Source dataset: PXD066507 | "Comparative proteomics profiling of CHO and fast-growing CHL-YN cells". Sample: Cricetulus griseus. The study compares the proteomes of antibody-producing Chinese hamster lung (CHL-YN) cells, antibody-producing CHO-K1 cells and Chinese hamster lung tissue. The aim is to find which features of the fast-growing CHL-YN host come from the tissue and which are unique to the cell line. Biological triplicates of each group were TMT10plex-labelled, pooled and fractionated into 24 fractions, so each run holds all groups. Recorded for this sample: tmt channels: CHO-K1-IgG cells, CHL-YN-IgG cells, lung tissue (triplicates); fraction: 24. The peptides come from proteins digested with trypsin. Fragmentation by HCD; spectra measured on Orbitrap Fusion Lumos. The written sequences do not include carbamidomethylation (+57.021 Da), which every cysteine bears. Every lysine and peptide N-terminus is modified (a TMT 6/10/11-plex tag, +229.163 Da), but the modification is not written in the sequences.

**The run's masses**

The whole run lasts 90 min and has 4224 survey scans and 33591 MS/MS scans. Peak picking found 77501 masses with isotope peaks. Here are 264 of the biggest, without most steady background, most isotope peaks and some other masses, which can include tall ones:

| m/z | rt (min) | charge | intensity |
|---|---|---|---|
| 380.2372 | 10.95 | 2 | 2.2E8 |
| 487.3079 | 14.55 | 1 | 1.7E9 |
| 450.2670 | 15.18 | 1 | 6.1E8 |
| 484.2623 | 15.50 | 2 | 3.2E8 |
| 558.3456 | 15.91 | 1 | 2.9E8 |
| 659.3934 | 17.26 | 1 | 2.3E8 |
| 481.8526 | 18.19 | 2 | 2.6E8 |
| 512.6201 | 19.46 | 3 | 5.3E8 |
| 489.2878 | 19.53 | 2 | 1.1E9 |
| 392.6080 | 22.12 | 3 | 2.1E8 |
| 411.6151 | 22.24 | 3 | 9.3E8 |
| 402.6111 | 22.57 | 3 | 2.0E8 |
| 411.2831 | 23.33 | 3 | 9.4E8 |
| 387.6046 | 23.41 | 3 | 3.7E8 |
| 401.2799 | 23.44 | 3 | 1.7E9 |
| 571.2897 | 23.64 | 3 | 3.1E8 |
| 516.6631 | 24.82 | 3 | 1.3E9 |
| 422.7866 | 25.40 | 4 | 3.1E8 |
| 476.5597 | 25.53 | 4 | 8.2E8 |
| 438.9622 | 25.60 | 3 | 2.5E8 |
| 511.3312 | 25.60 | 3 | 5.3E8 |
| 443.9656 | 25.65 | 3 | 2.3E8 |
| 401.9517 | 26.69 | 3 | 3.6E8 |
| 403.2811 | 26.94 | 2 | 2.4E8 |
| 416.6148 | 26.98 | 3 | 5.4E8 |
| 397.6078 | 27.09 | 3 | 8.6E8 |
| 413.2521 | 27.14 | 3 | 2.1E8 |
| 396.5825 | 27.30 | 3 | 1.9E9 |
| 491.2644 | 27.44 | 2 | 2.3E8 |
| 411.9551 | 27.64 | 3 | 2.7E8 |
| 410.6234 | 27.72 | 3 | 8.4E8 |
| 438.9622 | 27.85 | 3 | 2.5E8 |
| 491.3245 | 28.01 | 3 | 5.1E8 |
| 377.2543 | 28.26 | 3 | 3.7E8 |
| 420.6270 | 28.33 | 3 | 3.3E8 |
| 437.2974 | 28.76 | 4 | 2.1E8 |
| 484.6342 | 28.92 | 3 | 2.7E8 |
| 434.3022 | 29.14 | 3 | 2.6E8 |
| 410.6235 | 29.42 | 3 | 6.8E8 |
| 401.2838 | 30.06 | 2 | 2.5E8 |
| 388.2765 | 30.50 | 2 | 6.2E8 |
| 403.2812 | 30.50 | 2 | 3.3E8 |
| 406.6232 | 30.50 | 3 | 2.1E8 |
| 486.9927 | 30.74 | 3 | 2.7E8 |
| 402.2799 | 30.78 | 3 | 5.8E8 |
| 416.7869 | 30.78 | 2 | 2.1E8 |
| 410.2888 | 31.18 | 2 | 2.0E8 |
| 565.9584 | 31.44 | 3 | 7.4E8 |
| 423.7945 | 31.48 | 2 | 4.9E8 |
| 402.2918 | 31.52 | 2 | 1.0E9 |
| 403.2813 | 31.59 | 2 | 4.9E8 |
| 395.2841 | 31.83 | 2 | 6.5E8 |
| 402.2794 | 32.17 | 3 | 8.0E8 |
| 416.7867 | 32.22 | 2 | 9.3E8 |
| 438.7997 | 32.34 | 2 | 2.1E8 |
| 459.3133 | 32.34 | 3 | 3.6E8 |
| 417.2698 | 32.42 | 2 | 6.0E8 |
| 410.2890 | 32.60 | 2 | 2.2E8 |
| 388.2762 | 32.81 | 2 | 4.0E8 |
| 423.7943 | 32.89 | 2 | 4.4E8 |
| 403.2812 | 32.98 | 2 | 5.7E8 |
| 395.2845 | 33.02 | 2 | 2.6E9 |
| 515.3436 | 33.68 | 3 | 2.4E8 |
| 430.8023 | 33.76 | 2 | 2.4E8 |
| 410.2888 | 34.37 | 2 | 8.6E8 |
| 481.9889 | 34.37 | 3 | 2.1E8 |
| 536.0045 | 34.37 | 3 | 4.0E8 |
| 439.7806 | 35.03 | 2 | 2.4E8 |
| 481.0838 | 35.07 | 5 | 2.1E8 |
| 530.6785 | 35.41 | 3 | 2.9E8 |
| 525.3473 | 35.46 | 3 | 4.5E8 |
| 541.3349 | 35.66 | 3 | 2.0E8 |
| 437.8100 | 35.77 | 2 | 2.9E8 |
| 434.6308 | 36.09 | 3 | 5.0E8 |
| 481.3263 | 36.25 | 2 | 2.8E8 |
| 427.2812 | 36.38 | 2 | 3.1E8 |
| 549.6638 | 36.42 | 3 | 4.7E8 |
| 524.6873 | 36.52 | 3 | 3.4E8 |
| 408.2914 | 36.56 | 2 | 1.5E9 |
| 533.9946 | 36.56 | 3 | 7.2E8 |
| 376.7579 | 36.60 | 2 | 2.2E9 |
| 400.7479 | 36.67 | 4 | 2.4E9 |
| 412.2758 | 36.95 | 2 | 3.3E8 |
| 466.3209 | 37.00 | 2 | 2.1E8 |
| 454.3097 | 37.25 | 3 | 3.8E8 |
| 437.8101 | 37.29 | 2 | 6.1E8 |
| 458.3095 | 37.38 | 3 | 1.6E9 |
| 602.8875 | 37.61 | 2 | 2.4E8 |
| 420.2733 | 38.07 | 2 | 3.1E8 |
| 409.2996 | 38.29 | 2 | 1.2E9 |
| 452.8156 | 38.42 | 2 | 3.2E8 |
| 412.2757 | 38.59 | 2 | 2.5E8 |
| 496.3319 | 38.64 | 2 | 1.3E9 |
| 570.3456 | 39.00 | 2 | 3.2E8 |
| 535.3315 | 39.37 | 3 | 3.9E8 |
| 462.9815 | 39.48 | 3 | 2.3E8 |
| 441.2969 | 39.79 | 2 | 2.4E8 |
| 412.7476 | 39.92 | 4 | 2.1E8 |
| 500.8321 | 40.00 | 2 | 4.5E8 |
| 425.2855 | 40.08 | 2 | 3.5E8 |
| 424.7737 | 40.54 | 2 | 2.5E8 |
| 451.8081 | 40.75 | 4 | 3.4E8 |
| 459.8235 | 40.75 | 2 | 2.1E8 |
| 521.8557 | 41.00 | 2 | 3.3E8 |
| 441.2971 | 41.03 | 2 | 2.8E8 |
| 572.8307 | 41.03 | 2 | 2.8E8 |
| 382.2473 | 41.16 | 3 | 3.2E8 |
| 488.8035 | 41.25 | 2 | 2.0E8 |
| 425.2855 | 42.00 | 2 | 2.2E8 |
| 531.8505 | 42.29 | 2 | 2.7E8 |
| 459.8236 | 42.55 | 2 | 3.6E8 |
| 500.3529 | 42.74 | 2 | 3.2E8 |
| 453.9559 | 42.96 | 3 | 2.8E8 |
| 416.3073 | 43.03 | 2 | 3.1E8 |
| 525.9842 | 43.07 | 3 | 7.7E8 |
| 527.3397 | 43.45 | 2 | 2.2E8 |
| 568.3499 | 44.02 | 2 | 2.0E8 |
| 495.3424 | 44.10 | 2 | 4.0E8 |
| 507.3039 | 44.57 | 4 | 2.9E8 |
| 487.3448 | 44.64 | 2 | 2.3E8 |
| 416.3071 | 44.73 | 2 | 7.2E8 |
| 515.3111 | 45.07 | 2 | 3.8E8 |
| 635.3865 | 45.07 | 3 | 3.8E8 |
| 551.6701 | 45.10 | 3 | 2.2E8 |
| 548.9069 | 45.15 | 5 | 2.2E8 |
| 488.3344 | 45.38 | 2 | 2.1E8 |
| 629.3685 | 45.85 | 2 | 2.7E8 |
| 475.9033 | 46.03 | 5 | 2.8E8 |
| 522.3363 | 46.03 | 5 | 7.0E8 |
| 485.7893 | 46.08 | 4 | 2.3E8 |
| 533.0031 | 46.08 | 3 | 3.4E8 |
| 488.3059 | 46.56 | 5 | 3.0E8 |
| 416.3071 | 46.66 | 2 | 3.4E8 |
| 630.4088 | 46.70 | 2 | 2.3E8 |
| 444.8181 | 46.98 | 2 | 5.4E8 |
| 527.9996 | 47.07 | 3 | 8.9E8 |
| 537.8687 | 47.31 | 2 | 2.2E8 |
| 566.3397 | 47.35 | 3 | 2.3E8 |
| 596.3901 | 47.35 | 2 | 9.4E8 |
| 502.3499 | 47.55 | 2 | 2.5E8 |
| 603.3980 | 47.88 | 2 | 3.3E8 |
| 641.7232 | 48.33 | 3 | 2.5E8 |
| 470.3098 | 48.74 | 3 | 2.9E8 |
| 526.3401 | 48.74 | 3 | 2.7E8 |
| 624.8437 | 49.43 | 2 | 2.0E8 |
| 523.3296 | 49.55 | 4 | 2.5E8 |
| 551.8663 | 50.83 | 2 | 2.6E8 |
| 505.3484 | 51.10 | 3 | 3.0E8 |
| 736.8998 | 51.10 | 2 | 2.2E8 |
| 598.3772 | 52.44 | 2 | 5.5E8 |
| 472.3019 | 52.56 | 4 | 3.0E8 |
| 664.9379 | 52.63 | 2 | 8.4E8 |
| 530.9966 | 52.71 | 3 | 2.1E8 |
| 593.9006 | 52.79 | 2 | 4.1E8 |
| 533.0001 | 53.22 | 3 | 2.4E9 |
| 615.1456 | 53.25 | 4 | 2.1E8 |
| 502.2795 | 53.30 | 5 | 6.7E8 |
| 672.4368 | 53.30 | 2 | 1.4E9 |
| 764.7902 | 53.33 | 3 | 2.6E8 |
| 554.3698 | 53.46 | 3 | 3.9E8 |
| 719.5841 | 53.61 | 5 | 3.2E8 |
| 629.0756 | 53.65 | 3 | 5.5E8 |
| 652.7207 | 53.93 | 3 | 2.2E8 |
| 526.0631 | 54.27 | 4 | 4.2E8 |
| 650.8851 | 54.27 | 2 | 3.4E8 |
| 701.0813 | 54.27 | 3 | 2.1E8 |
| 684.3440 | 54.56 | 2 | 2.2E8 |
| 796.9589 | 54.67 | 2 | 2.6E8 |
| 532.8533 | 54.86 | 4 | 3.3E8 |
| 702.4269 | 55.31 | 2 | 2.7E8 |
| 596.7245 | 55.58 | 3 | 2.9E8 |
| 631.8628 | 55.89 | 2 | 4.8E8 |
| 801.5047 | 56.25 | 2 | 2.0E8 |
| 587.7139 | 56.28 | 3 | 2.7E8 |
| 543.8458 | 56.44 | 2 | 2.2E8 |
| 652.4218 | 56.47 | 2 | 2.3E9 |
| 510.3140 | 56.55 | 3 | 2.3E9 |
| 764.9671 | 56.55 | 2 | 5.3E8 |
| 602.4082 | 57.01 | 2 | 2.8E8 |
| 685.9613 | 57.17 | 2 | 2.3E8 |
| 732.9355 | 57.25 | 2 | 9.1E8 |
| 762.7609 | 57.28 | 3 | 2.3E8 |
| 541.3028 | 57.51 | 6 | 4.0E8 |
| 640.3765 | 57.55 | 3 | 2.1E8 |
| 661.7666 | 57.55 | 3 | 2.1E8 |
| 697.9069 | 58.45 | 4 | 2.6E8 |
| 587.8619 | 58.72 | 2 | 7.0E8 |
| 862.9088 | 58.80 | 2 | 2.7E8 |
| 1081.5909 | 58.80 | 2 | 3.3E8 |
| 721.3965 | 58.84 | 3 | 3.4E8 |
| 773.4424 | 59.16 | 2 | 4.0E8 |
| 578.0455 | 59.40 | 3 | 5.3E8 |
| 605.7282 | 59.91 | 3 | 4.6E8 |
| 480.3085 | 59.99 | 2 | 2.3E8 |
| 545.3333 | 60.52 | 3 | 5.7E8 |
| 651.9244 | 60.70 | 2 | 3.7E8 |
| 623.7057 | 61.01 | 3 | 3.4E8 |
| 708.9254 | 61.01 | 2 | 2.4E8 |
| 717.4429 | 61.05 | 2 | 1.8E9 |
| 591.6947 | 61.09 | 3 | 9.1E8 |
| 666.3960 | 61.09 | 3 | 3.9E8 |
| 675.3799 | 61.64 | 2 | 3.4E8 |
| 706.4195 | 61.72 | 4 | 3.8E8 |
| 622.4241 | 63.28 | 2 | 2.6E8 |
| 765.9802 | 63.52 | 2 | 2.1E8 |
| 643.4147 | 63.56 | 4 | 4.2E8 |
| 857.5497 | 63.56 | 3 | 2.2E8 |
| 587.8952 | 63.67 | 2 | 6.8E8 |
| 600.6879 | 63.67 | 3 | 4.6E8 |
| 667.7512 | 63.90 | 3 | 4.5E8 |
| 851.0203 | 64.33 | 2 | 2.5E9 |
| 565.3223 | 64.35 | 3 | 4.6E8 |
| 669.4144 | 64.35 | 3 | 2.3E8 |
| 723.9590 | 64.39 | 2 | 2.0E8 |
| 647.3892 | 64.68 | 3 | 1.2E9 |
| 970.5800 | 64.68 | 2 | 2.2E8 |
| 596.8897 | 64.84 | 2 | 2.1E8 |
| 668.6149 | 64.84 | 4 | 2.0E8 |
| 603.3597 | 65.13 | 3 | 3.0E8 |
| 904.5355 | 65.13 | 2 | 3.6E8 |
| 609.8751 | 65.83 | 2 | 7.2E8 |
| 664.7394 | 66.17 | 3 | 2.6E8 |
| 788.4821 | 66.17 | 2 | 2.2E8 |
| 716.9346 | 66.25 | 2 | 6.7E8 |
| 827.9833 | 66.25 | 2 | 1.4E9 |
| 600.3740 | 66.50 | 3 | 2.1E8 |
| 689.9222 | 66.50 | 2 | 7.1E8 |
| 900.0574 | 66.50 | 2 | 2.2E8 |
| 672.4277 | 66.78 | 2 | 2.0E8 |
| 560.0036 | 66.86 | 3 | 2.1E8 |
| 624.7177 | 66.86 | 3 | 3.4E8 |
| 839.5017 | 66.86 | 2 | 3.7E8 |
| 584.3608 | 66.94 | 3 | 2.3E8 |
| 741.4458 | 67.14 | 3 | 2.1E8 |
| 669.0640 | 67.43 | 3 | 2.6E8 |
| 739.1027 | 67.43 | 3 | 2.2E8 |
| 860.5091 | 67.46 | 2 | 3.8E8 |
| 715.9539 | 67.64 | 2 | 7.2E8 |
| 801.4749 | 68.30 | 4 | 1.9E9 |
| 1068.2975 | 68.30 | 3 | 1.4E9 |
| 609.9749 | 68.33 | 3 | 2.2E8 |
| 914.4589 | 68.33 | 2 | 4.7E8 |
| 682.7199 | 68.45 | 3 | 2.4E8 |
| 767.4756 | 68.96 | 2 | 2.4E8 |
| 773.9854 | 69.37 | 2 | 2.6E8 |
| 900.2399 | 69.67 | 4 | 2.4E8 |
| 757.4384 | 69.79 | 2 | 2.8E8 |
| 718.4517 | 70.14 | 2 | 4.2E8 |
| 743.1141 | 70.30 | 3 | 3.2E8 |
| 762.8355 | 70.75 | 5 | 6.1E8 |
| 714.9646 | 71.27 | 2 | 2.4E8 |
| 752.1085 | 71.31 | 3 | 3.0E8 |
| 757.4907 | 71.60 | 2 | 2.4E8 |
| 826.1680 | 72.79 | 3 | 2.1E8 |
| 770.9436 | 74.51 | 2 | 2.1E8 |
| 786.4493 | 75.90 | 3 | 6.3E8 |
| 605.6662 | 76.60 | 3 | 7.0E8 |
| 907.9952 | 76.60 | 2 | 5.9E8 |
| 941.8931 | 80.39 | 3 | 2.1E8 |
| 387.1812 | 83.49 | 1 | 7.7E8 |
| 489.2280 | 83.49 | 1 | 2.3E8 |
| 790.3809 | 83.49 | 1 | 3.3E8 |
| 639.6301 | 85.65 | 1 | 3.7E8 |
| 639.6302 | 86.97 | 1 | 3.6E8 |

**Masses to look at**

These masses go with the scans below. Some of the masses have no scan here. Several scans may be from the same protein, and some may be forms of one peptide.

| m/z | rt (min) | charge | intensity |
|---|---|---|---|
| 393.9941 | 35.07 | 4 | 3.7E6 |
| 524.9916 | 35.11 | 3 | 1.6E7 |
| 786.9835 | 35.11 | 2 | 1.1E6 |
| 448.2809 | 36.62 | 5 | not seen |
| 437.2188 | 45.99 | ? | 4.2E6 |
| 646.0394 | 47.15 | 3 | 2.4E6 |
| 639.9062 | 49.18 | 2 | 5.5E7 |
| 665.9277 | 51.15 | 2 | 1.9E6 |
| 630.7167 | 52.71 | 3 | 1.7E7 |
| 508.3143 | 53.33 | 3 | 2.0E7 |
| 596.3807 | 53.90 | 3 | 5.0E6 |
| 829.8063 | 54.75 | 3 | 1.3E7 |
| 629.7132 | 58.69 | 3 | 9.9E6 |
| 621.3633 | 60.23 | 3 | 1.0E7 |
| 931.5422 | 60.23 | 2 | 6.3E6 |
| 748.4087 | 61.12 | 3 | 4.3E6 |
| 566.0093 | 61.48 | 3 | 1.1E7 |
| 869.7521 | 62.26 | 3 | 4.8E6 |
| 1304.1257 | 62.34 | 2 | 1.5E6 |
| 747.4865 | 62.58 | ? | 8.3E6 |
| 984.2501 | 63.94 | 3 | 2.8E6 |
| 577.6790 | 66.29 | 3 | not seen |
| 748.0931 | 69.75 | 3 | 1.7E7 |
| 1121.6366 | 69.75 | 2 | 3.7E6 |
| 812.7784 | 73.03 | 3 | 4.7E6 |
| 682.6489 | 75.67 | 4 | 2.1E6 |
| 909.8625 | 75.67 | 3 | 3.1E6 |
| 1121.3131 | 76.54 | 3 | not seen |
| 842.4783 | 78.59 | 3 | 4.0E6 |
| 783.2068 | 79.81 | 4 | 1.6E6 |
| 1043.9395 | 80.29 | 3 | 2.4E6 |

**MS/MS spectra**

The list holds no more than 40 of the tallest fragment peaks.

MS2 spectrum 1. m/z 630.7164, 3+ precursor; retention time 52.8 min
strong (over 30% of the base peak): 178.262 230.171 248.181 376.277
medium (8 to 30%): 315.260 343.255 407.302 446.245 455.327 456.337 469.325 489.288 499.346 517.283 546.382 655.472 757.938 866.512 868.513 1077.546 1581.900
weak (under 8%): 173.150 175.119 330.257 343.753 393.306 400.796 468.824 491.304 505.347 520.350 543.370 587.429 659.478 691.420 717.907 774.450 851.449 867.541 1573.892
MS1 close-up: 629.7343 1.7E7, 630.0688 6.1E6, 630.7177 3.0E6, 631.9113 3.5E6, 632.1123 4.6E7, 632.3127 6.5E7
Potential peptides:
* LLKPECSLDK, probability 99%
From: Stalled ribosome sensor GCN1 (Gcn1, A0A8C2LJ24)
Assignments:
cleaved tag	230.171
a1	315.260
b1	343.255
y1	376.277
b3++	407.302
b2	456.337
y2	491.304
b5++	520.350
y4	691.420
y8++	717.907
b9++	757.938
y9++	774.450
y5	851.449
y7	1077.546

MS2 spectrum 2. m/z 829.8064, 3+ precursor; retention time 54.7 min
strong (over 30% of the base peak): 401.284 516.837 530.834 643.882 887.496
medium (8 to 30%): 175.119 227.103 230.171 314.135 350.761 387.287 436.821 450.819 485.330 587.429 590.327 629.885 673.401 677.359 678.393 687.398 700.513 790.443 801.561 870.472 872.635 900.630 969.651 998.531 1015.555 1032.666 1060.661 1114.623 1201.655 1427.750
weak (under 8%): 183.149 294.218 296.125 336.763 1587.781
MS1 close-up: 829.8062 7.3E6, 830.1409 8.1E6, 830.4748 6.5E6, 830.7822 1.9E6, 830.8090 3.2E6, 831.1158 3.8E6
Potential peptides:
* KLTVCPESVQPLSSQSLR, probability 99%
From: Chondroitin sulfate proteoglycan 4 (Cspg4, A0A9J7JMH9)
Assignments:
y1	175.119
int PE	227.103
cleaved tag	230.171
b1++	294.218
int PES-H2O	296.125
int PES	314.135
b2++	350.761
b3++	401.284
b4++	450.819
b5++	530.834
b1	587.429
y5	590.327
b7++	643.882
y6	677.359
b8-H2O++	678.393
b8++	687.398
b2	700.513
y7	790.443
b3	801.561
y8-NH3	870.472
a4	872.635
y8	887.496
b4	900.630
y9-NH3	998.531
y9	1015.555
a5	1032.666
b5	1060.661
y10	1114.623
y11	1201.655
y13	1427.750
y14	1587.781

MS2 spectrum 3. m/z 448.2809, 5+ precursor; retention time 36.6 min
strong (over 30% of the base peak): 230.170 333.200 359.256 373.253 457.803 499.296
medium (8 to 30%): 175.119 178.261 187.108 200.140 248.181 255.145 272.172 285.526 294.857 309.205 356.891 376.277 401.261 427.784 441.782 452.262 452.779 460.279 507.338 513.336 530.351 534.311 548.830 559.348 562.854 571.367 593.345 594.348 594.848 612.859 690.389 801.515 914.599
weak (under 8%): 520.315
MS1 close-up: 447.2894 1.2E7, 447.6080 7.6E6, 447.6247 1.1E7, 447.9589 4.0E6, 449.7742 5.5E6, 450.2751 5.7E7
Potential peptides:
* TGKHDVQVLTAKPR, probability 99%
From: Chondroitin sulfate proteoglycan 4 (Cspg4, A0A9J7JMH9)
Assignments:
y1	175.119
cleaved tag	230.170
y2-NH3	255.145
y2	272.172
b4+++	294.857
b5+++	333.200
b3++	373.253
y5++	401.261
b4++	441.782
y6++	457.803
b5++	499.296
y7++	507.338
int TAK	530.351
b6++	548.830
y8-NH3++	562.854
y8++	571.367
b7++	612.859
y5	801.515
y6	914.599

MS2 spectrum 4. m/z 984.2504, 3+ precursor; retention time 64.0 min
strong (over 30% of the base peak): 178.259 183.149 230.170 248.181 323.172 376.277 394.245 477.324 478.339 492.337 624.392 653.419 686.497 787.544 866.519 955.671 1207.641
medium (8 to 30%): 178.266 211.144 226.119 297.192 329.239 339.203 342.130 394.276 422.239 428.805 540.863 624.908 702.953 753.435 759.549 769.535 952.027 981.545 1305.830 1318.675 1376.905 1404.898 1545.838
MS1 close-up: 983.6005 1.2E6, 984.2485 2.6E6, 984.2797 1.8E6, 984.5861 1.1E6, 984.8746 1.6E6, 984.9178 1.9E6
Potential peptides:
* VKTPVPPAGVPLQPEDLEFTK with an M+1 precursor, probability 99%
From: Cytochrome b-c1 complex subunit 2, mitochondrial (LOC100750822, G3IGA2)
Assignments:
int PL-CO	183.149
int PL	211.144
int QP	226.119
cleaved tag	230.170
int PPAG	323.172
b1	329.239
int PLQ	339.203
int PED	342.130
y1	376.277
b3++	394.276
int PPAGV	422.239
y2	477.324
b5++	492.337
b6++	540.863
y3	624.392
b8++	624.908
b9++	653.419
b2	686.497
b10++	702.953
y4	753.435
a3	759.549
b3-H2O	769.535
b3	787.544
y5	866.519
y6	981.545
y8	1207.641
b9	1305.830
y9-NH3	1318.675
a10	1376.905
b10	1404.898
y11	1545.838

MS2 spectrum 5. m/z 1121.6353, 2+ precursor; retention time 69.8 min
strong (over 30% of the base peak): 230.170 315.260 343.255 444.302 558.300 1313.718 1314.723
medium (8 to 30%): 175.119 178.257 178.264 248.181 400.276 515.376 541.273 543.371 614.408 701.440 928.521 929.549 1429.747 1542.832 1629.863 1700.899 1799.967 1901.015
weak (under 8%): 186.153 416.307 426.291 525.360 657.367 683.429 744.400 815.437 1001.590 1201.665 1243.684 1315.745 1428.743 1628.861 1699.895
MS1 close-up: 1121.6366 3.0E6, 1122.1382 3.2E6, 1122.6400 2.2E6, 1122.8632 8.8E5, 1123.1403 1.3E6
Potential peptides:
* ITVASLDASNLLASVPASQR, probability 99%
From: Chondroitin sulfate proteoglycan 4 (Cspg4, A0A9J7JMH9)
Assignments:
y1	175.119
cleaved tag	230.170
a1	315.260
b1	343.255
a2	416.307
b2-H2O	426.291
b2	444.302
a3	515.376
b3-H2O	525.360
y5-NH3	541.273
b3	543.371
y5	558.300
b4	614.408
y6	657.367
b5-H2O	683.429
b5	701.440
y7	744.400
y8	815.437
y9	928.521
b7	929.549
b10	1201.665
y13	1313.718
y13 M+1	1314.723
y14	1428.743
y14 M+1	1429.747
y16	1628.861
y17	1699.895

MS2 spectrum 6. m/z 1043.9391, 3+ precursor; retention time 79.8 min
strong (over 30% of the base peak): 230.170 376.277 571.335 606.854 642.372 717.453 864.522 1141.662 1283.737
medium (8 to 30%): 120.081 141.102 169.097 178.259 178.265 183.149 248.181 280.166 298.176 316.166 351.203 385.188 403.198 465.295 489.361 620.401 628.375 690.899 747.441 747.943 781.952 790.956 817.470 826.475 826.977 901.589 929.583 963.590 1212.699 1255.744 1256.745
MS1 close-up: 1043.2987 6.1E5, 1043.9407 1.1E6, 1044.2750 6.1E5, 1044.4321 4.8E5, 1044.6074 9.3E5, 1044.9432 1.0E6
Potential peptides:
* VGKGEPDAAPLSAPAFSLVFPMLK, probability 99%
From: Stalled ribosome sensor GCN1 (Gcn1, A0A8C2LJ24)
Assignments:
immonium F	120.081
int AP-CO	141.102
int AP	169.097
cleaved tag	230.170
int PLS-H2O	280.166
int PLS	298.176
int PAF	316.166
y1	376.277
int PAFS	403.198
b5++	465.295
y2	489.361
b7++	571.335
b8++	606.854
y3	620.401
b9++	642.372
b10++	690.899
y4	717.453
b11++	747.441
b11++ M+1	747.943
b12-H2O++	781.952
b12++	790.956
b13-H2O++	817.470
b13++	826.475
b13++ M+1	826.977
y5	864.522
a5	901.589
b5	929.583
y6	963.590
b7	1141.662
b8	1212.699
a9	1255.744
a9 M+1	1256.745
b9	1283.737

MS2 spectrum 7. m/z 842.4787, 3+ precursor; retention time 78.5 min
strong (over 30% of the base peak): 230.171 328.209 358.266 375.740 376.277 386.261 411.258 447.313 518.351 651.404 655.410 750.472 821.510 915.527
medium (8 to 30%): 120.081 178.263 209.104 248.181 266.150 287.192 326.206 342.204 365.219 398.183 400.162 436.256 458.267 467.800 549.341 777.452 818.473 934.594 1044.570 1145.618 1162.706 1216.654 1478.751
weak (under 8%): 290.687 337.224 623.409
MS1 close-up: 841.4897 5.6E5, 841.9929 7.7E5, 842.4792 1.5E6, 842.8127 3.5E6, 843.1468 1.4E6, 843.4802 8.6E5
Potential peptides:
* GVPPAVALLDFATEPYHAAK, probability 99%
From: Chondroitin sulfate proteoglycan 4 (Cspg4, A0A9J7JMH9)
Assignments:
immonium F	120.081
int HA	209.104
cleaved tag	230.171
int PPA	266.150
b1	287.192
y4++	328.209
int LLD	342.204
a2	358.266
int VPPA	365.219
y1	376.277
b2	386.261
int PYH	398.183
int PPAVA	436.256
y2	447.313
y6++	458.267
y3	518.351
int PPAVAL	549.341
a5	623.409
b5	651.404
y4	655.410
b6	750.472
y5	818.473
b7	821.510
y6	915.527
b8	934.594
y7	1044.570
y8	1145.618
b10	1162.706
y9	1216.654
y11	1478.751

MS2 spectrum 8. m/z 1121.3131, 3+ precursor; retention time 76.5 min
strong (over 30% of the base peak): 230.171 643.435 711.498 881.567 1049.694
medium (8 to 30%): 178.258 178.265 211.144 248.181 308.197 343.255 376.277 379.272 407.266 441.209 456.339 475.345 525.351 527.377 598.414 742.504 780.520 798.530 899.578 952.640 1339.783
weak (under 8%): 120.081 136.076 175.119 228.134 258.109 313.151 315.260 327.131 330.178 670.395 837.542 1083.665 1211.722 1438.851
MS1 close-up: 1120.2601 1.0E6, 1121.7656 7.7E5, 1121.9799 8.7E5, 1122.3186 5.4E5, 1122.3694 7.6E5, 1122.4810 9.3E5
Potential peptides:
* LIAALSTPSQQVQESVASCLPPLVPAVK, probability 99%
From: Stalled ribosome sensor GCN1 (Gcn1, A0A8C2LJ24)
Assignments:
int LP	211.144
int QV	228.134
cleaved tag	230.171
int QE	258.109
int LPP	308.197
int PSQ	313.151
a1	315.260
b1	343.255
y1	376.277
int PPLV	407.266
int PSQQ	441.209
b2	456.339
y2	475.345
y8++	525.351
b3	527.377
b4	598.414
y4	643.435
b5	711.498
y5	742.504
b6-H2O	780.520
b6	798.530
b7-H2O	881.567
b7	899.578
y7	952.640
y8	1049.694
b9	1083.665
b10	1211.722
b11	1339.783
b12	1438.851

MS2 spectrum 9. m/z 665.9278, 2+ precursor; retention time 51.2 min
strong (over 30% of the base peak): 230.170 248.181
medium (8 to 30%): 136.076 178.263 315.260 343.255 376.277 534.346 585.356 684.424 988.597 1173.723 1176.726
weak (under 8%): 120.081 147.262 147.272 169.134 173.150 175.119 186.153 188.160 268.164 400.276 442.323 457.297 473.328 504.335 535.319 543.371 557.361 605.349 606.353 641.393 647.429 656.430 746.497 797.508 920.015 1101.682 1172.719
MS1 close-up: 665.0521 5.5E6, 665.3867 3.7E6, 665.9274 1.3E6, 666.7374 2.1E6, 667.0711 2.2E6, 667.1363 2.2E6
Potential peptides:
* LGGQVLGTK, probability 99%
From: INO80 complex subunit B isoform X3 (Ino80b, A0A9J7JX47)
Assignments:
cleaved tag	230.170
a1	315.260
b1	343.255
y1	376.277
b2	400.276
b3	457.297
y3	534.346
a4	557.361
b4	585.356
y4	647.429
a5	656.430
b5	684.424
y5	746.497
b6	797.508
y8	988.597

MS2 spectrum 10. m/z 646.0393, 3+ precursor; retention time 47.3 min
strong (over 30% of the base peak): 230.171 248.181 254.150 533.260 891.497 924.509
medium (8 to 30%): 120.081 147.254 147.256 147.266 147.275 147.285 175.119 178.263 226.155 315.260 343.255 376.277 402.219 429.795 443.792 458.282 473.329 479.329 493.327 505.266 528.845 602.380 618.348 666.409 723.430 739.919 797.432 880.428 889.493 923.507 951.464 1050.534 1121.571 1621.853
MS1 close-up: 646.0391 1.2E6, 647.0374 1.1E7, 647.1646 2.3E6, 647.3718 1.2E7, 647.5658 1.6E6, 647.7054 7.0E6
Potential peptides:
* IDKAVAFQNSQTR, probability 99%
From: Cytochrome b-c1 complex subunit 2, mitochondrial (LOC100750822, G3IGA2)
Assignments:
immonium F	120.081
y1	175.119
cleaved tag	230.171
a1	315.260
b1	343.255
b4++	443.792
b2	458.282
b5++	493.327
b6++	528.845
b7++	602.380
b8++	666.409
b9++	723.430
y11++	739.919
y12++	797.432
y7	880.428
y8	951.464
y9	1050.534
y10	1121.571

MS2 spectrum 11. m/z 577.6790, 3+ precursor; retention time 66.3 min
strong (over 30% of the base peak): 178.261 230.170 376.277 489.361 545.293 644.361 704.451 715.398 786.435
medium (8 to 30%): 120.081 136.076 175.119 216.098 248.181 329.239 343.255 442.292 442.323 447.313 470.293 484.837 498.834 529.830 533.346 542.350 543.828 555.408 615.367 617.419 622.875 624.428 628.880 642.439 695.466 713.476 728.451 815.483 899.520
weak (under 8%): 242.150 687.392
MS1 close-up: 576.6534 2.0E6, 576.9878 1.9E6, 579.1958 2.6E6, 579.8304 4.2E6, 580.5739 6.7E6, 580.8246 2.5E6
Potential peptides:
* WEVAALQSQLK, probability 99%
From: Cytochrome b-c1 complex subunit 2, mitochondrial (LOC100750822, G3IGA2)
Assignments:
int QS	216.098
cleaved tag	230.170
int LQ	242.150
y1	376.277
y2	489.361
b2	545.293
y3	617.419
b3	644.361
y4	704.451
b4	715.398
b5	786.435
y5-NH3	815.483
b6	899.520

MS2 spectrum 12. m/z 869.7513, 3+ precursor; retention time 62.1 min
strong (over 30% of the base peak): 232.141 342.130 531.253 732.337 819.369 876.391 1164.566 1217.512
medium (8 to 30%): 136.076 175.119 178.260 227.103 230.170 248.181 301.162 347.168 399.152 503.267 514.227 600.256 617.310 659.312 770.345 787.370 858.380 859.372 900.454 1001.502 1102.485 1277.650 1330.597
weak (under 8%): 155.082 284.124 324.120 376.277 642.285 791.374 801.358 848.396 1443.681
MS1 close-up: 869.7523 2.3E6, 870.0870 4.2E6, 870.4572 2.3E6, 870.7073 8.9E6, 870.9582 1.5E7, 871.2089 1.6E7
Potential peptides:
* GTDNDSGPEDLIYTIQQPSN(deam)GR, probability 99%
From: Chondroitin sulfate proteoglycan 4 (Cspg4, A0A9J7JMH9)
Assignments:
immonium Y	136.076
int GP	155.082
y1	175.119
int PE	227.103
cleaved tag	230.170
y2	232.141
int GPE	284.124
int PED-H2O	324.120
int PED	342.130
y3	347.168
int GPED	399.152
b3	503.267
y5-NH3	514.227
y5	531.253
b4	617.310
y6-NH3	642.285
y6	659.312
b5	732.337
y7-NH3	770.345
y7	787.370
a6	791.374
b6-H2O	801.358
b6	819.369
a7	848.396
b7-H2O	858.380
b7-NH3	859.372
b7	876.391
y8	900.454
y9	1001.502
b9	1102.485
y10	1164.566
b10	1217.512
y11	1277.650
b11	1330.597
b12	1443.681

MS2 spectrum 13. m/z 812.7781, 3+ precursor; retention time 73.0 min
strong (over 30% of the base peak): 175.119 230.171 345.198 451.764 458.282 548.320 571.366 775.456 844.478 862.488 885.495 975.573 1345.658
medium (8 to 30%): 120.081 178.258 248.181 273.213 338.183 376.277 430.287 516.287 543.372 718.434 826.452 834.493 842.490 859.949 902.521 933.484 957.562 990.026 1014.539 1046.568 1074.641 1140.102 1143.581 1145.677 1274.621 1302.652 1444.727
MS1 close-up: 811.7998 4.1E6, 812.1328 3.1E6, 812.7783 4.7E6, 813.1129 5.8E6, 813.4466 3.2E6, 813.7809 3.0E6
Potential peptides:
* DLLFGSIVAMEEPTRPIYR, probability 99%
From: Chondroitin sulfate proteoglycan 4 (Cspg4, A0A9J7JMH9)
Assignments:
immonium F	120.081
y1	175.119
cleaved tag	230.171
y2	338.183
b1	345.198
a2	430.287
y7++	451.764
b2	458.282
y8++	516.287
a3	543.372
y4	548.320
b3	571.366
b4	718.434
b5	775.456
a6	834.493
b6-H2O	844.478
y15++	859.949
b6	862.488
y7-NH3	885.495
y7	902.521
y16++	933.484
b7-H2O	957.562
b7	975.573
y17++	990.026
y8-NH3	1014.539
y18++	1046.568
b8	1074.641
y9-NH3	1143.581
b9	1145.677
y10-NH3	1274.621
y11-NH3	1345.658
y12-NH3	1444.727

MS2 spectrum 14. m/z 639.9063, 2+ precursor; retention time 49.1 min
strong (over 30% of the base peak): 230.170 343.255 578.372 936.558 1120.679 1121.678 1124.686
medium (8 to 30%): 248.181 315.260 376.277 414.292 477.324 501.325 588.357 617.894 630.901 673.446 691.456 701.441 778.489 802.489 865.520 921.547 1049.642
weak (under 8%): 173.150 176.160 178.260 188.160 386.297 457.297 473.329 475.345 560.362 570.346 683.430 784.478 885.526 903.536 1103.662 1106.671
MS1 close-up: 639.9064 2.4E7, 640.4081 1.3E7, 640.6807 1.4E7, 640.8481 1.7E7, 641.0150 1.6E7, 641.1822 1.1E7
Potential peptides:
* LASSLTTK, probability 99%
From: Cytochrome b-c1 complex subunit 2, mitochondrial (LOC100750822, G3IGA2)
Assignments:
cleaved tag	230.170
a1	315.260
b1	343.255
y1	376.277
a2	386.297
b2	414.292
a3	473.329
y2	477.324
b3	501.325
y3-H2O	560.362
b4-H2O	570.346
y3	578.372
b4	588.357
prec-H2O++	630.901
y4-H2O	673.446
b5-H2O	683.430
y4	691.456
b5	701.441
y5	778.489
b6-H2O	784.478
b6	802.489
y6	865.520
b7-H2O	885.526
b7	903.536
y7	936.558

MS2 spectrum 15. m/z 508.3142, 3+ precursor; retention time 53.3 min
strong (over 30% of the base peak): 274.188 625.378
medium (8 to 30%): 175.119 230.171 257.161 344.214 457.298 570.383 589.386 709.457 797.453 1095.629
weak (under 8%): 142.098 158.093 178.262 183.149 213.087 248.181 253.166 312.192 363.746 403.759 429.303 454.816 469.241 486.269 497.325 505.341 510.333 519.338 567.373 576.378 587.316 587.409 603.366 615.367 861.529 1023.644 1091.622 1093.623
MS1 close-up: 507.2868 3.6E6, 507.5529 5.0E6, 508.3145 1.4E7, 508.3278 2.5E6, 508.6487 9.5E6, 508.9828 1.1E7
Potential peptides:
* NLLRPLTPDVR, probability 99%
From: Chondroitin sulfate proteoglycan 4 (Cspg4, A0A9J7JMH9)
Assignments:
y1-NH3	158.093
y1	175.119
int PD	213.087
cleaved tag	230.171
y2-NH3	257.161
y2	274.188
int PLT	312.192
b1	344.214
b4++	363.746
b5-NH3++	403.759
a2	429.303
b2	457.298
y4-NH3	469.241
y4	486.269
b7-H2O++	510.333
b7++	519.338
b3	570.383
y5	587.316
b9++	625.378
b4-NH3	709.457
y7	797.453

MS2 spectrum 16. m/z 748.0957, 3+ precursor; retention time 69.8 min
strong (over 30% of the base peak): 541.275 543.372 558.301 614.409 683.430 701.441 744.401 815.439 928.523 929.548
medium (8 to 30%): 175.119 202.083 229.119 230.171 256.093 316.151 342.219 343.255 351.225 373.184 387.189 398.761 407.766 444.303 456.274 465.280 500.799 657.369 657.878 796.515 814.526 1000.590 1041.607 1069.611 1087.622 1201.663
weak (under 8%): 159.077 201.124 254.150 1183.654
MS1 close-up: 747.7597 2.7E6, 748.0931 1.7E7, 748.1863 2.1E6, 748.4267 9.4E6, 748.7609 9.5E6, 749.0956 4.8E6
The same neutral mass as scan 5, in a different charge state and at about the same time. The peaks in common include scan 5's b7, b10, y1, y5, y6, y7, y8 and y9.
Potential peptides:
* ITVASLDASNLLASVPASQR, probability 99%
From: Chondroitin sulfate proteoglycan 4 (Cspg4, A0A9J7JMH9)
Assignments:
int AS	159.077
y1	175.119
int TV	201.124
int SN	202.083
int LD	229.119
cleaved tag	230.171
int SLD	316.151
b1	343.255
y3-NH3	373.184
int ASLD	387.189
b2	444.303
y5-NH3	541.275
b3	543.372
y5	558.301
b4	614.409
y6	657.369
b5-H2O	683.430
b5	701.441
y7	744.401
b6-H2O	796.515
b6	814.526
y8	815.439
y9	928.523
b7	929.548
b8	1000.590
y10	1041.607
b9-H2O	1069.611
b9	1087.622
b10-H2O	1183.654
b10	1201.663

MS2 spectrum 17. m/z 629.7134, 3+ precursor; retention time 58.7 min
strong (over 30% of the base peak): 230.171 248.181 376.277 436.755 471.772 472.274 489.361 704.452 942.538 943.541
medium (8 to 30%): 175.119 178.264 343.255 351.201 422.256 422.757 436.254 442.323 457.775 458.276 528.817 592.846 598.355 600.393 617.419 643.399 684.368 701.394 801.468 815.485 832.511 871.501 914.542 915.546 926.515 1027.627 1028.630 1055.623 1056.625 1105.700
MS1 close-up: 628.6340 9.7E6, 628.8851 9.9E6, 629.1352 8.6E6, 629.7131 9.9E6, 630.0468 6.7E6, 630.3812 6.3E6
Relative to scan 11, this peptide measures about 156.10 Da heavier. Shared peaks include scan 11's y1, y2, y3 and y4. Moved by the same mass: that scan's b2 to 701.394 (b3 here), b4 to 871.501 (b5 here), b5 to 942.538 (b6 here), b6 to 1055.623 (b7 here).
Potential peptides:
* RWEVAALQSQLK, probability 99%
From: Cytochrome b-c1 complex subunit 2, mitochondrial (LOC100750822, G3IGA2)
Assignments:
cleaved tag	230.171
b3++	351.201
y1	376.277
b5++	436.254
b5++ M+1	436.755
b6++	471.772
y2	489.361
y3-NH3	600.393
y3	617.419
b3-NH3	684.368
b3	701.394
y4	704.452
y5-NH3	815.485
y5	832.511
b5	871.501
a6	914.542
a6 M+1	915.546
b6	942.538
a7	1027.627
b7	1055.623

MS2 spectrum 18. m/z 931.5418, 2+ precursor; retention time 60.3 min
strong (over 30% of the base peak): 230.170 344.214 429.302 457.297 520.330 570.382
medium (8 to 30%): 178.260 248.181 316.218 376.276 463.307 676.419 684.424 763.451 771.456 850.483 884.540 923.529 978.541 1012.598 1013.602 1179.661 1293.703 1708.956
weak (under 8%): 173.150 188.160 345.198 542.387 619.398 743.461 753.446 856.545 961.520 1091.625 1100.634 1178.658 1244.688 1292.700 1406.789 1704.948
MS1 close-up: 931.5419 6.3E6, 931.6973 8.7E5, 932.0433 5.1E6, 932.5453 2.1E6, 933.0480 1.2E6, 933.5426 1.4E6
Potential peptides:
* NLLNSLQSSGVGSK, probability 99%
From: Stalled ribosome sensor GCN1 (Gcn1, A0A8C2LJ24)
Assignments:
cleaved tag	230.170
a1	316.218
b1	344.214
y1	376.276
a2	429.302
b2	457.297
y2	463.307
y3	520.330
a3	542.387
b3	570.382
y4	619.398
y5	676.419
b4	684.424
a5	743.461
b5-H2O	753.446
y6	763.451
b5	771.456
y7	850.483
a6	856.545
b6	884.540
y8-NH3	961.520
y8	978.541
b7	1012.598
b7 M+1	1013.602
y9	1091.625
y10	1178.658
y11	1292.700

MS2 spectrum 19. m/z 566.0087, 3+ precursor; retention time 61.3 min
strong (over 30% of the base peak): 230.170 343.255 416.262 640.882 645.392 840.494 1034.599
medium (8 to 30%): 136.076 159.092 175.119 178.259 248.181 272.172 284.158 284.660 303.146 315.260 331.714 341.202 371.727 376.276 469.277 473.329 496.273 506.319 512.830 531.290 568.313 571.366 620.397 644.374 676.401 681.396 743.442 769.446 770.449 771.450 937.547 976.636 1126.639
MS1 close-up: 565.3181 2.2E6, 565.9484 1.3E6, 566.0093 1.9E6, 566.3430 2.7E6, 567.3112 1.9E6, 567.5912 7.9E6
Potential peptides:
* LYRPPPVLDALGR, probability 99%
From: Stalled ribosome sensor GCN1 (Gcn1, A0A8C2LJ24)
Assignments:
immonium Y	136.076
y1	175.119
cleaved tag	230.170
a1	315.260
b3++	331.714
b1	343.255
b4-NH3++	371.727
y4	416.262
y9++	469.277
int PVLDA	496.273
b2	506.319
y5	531.290
b9++	640.882
y6	644.374
b3-NH3	645.392
b10++	676.401
y7	743.442
y8	840.494
y9	937.547
y10	1034.599

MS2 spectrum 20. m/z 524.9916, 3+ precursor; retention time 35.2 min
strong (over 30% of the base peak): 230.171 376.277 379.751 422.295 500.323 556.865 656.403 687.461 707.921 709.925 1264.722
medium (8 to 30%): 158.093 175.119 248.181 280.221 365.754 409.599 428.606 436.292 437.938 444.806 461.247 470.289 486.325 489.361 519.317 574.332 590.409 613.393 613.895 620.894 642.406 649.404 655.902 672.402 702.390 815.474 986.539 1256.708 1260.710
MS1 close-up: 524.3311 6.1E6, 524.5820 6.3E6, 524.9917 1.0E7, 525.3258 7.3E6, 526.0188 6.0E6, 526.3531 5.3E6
Potential peptides:
* KGNLQLQGTR, probability 99%
From: Chondroitin sulfate proteoglycan 4 (Cspg4, A0A9J7JMH9)
Assignments:
y1-NH3	158.093
y1	175.119
cleaved tag	230.171
b3++	379.751
b4++	436.292
y4	461.247
b5++	500.323
prec-NH3+++	519.317
b6++	556.865
y5	574.332
b7++	620.894
b8++	649.404
y6	702.390
y7	815.474
y9	986.539

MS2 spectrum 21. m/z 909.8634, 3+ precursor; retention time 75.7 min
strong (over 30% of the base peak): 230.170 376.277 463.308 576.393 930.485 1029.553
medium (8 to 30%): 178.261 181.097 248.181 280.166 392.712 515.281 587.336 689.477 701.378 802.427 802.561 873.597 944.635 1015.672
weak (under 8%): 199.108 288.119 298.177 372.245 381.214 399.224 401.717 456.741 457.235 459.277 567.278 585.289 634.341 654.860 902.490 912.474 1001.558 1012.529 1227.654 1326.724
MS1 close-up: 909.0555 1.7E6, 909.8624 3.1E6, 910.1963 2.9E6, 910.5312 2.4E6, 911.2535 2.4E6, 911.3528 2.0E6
Potential peptides:
* AASQNTQVPTVTEGVAAALLLSK, probability 99%
From: Stalled ribosome sensor GCN1 (Gcn1, A0A8C2LJ24)
Assignments:
int PT-H2O	181.097
int PT	199.108
cleaved tag	230.170
int VPT-H2O	280.166
int TEG	288.119
int VPT	298.177
b2	372.245
y1	376.277
int PTVT	399.224
b3	459.277
y2	463.308
y3	576.393
int PTVTEG	585.289
b4	587.336
y4	689.477
b5	701.378
b6	802.427
y5	802.561
y6	873.597
a7	902.490
b7-H2O	912.474
b7	930.485
y7	944.635
a8	1001.558
b8-NH3	1012.529
y8	1015.672
b8	1029.553
b10	1227.654
b11	1326.724

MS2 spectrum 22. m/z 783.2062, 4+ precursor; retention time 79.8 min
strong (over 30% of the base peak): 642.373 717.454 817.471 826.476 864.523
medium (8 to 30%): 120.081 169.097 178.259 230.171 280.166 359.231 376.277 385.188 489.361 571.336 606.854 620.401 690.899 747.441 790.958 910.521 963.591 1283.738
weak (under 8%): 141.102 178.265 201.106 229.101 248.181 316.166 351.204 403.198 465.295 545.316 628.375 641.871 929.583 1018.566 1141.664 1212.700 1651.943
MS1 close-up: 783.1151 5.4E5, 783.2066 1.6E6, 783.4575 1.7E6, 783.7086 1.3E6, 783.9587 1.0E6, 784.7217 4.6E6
Same neutral mass as scan 6, in a different charge state and at about the same time. Shared peaks include scan 6's b12++, b13++, y1, y2, y3, y4, y5 and y6.
Potential peptides:
* VGKGEPDAAPLSAPAFSLVFPMLK, probability 99%
From: Stalled ribosome sensor GCN1 (Gcn1, A0A8C2LJ24)
Assignments:
immonium F	120.081
int AP-CO	141.102
int AP	169.097
int PM-CO	201.106
int PM	229.101
cleaved tag	230.171
int PAF	316.166
y4++	359.231
y1	376.277
int PAFS	403.198
b5++	465.295
y2	489.361
b7++	571.336
b8++	606.854
y3	620.401
b9++	642.373
b10++	690.899
y4	717.454
b11++	747.441
b12++	790.958
b13-H2O++	817.471
b13++	826.476
y5	864.523
b15++	910.521
b5	929.583
y6	963.591
b17-H2O++	1018.566
b7	1141.664
b8	1212.700
b9	1283.738
b13	1651.943

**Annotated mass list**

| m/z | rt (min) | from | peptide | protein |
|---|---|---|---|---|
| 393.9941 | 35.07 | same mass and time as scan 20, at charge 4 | KGNLQLQGTR | Cspg4 |
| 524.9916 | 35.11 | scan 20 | KGNLQLQGTR | Cspg4 |
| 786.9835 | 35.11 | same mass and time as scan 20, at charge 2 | KGNLQLQGTR | Cspg4 |
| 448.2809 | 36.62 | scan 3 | TGKHDVQVLTAKPR | Cspg4 |
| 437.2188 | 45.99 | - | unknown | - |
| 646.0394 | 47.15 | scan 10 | IDKAVAFQNSQTR | Cytochrome b-c1 complex subunit 2, mitochondrial (G3IGA2) |
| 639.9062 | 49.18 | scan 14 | LASSLTTK | Cytochrome b-c1 complex subunit 2, mitochondrial (G3IGA2) |
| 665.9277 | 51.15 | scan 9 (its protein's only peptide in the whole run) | LGGQVLGTK | Ino80b (rests on one peptide) |
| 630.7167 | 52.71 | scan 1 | LLKPECSLDK | Gcn1 |
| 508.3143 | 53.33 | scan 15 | NLLRPLTPDVR | Cspg4 |
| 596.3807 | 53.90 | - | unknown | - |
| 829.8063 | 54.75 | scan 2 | KLTVCPESVQPLSSQSLR | Cspg4 |
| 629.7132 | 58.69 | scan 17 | RWEVAALQSQLK | Cytochrome b-c1 complex subunit 2, mitochondrial (G3IGA2) |
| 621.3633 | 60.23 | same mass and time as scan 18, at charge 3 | NLLNSLQSSGVGSK | Gcn1 |
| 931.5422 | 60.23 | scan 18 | NLLNSLQSSGVGSK | Gcn1 |
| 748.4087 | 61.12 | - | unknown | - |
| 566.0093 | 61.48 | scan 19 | LYRPPPVLDALGR | Gcn1 |
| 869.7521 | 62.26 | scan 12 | GTDNDSGPEDLIYTIQQPSN(deam)GR | Cspg4 |
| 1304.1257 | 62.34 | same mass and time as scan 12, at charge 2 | GTDNDSGPEDLIYTIQQPSN(deam)GR | Cspg4 |
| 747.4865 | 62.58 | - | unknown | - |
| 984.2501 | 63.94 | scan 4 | VKTPVPPAGVPLQPEDLEFTK with an M+1 precursor | Cytochrome b-c1 complex subunit 2, mitochondrial (G3IGA2) |
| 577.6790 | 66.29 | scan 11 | WEVAALQSQLK | Cytochrome b-c1 complex subunit 2, mitochondrial (G3IGA2) |
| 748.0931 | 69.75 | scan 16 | ITVASLDASNLLASVPASQR | Cspg4 |
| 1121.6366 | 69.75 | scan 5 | ITVASLDASNLLASVPASQR | Cspg4 |
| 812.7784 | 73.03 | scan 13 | DLLFGSIVAMEEPTRPIYR | Cspg4 |
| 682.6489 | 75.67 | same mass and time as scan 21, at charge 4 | AASQNTQVPTVTEGVAAALLLSK | Gcn1 |
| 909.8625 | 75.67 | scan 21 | AASQNTQVPTVTEGVAAALLLSK | Gcn1 |
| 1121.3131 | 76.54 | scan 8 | LIAALSTPSQQVQESVASCLPPLVPAVK | Gcn1 |
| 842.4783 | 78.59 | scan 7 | GVPPAVALLDFATEPYHAAK | Cspg4 |
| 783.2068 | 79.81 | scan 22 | VGKGEPDAAPLSAPAFSLVFPMLK | Gcn1 |
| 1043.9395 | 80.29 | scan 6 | VGKGEPDAAPLSAPAFSLVFPMLK | Gcn1 |

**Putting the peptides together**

- Scans 1, 6, 8, 18, 19, 21 and 22: 6 peptides of Stalled ribosome sensor GCN1 (Gcn1, A0A8C2LJ24). These scans cover residues 88-101, 476-498, 927-936, 963-986, 1210-1222 and 1345-1372 of its 2672 residues.
- Scans 2, 3, 5, 7, 12, 13, 15, 16 and 20: 8 peptides of Chondroitin sulfate proteoglycan 4 (Cspg4, A0A9J7JMH9). These scans cover residues 179-189, 832-841, 1063-1081, 1500-1521, 1590-1607, 1724-1743, 2151-2170 and 2253-2266 of its 2323 residues.
- Scans 4, 10, 11, 14 and 17: 5 peptides of Cytochrome b-c1 complex subunit 2, mitochondrial (LOC100750822, G3IGA2). These scans cover residues 22-42, 85-92 and 148-172 of its 453 residues.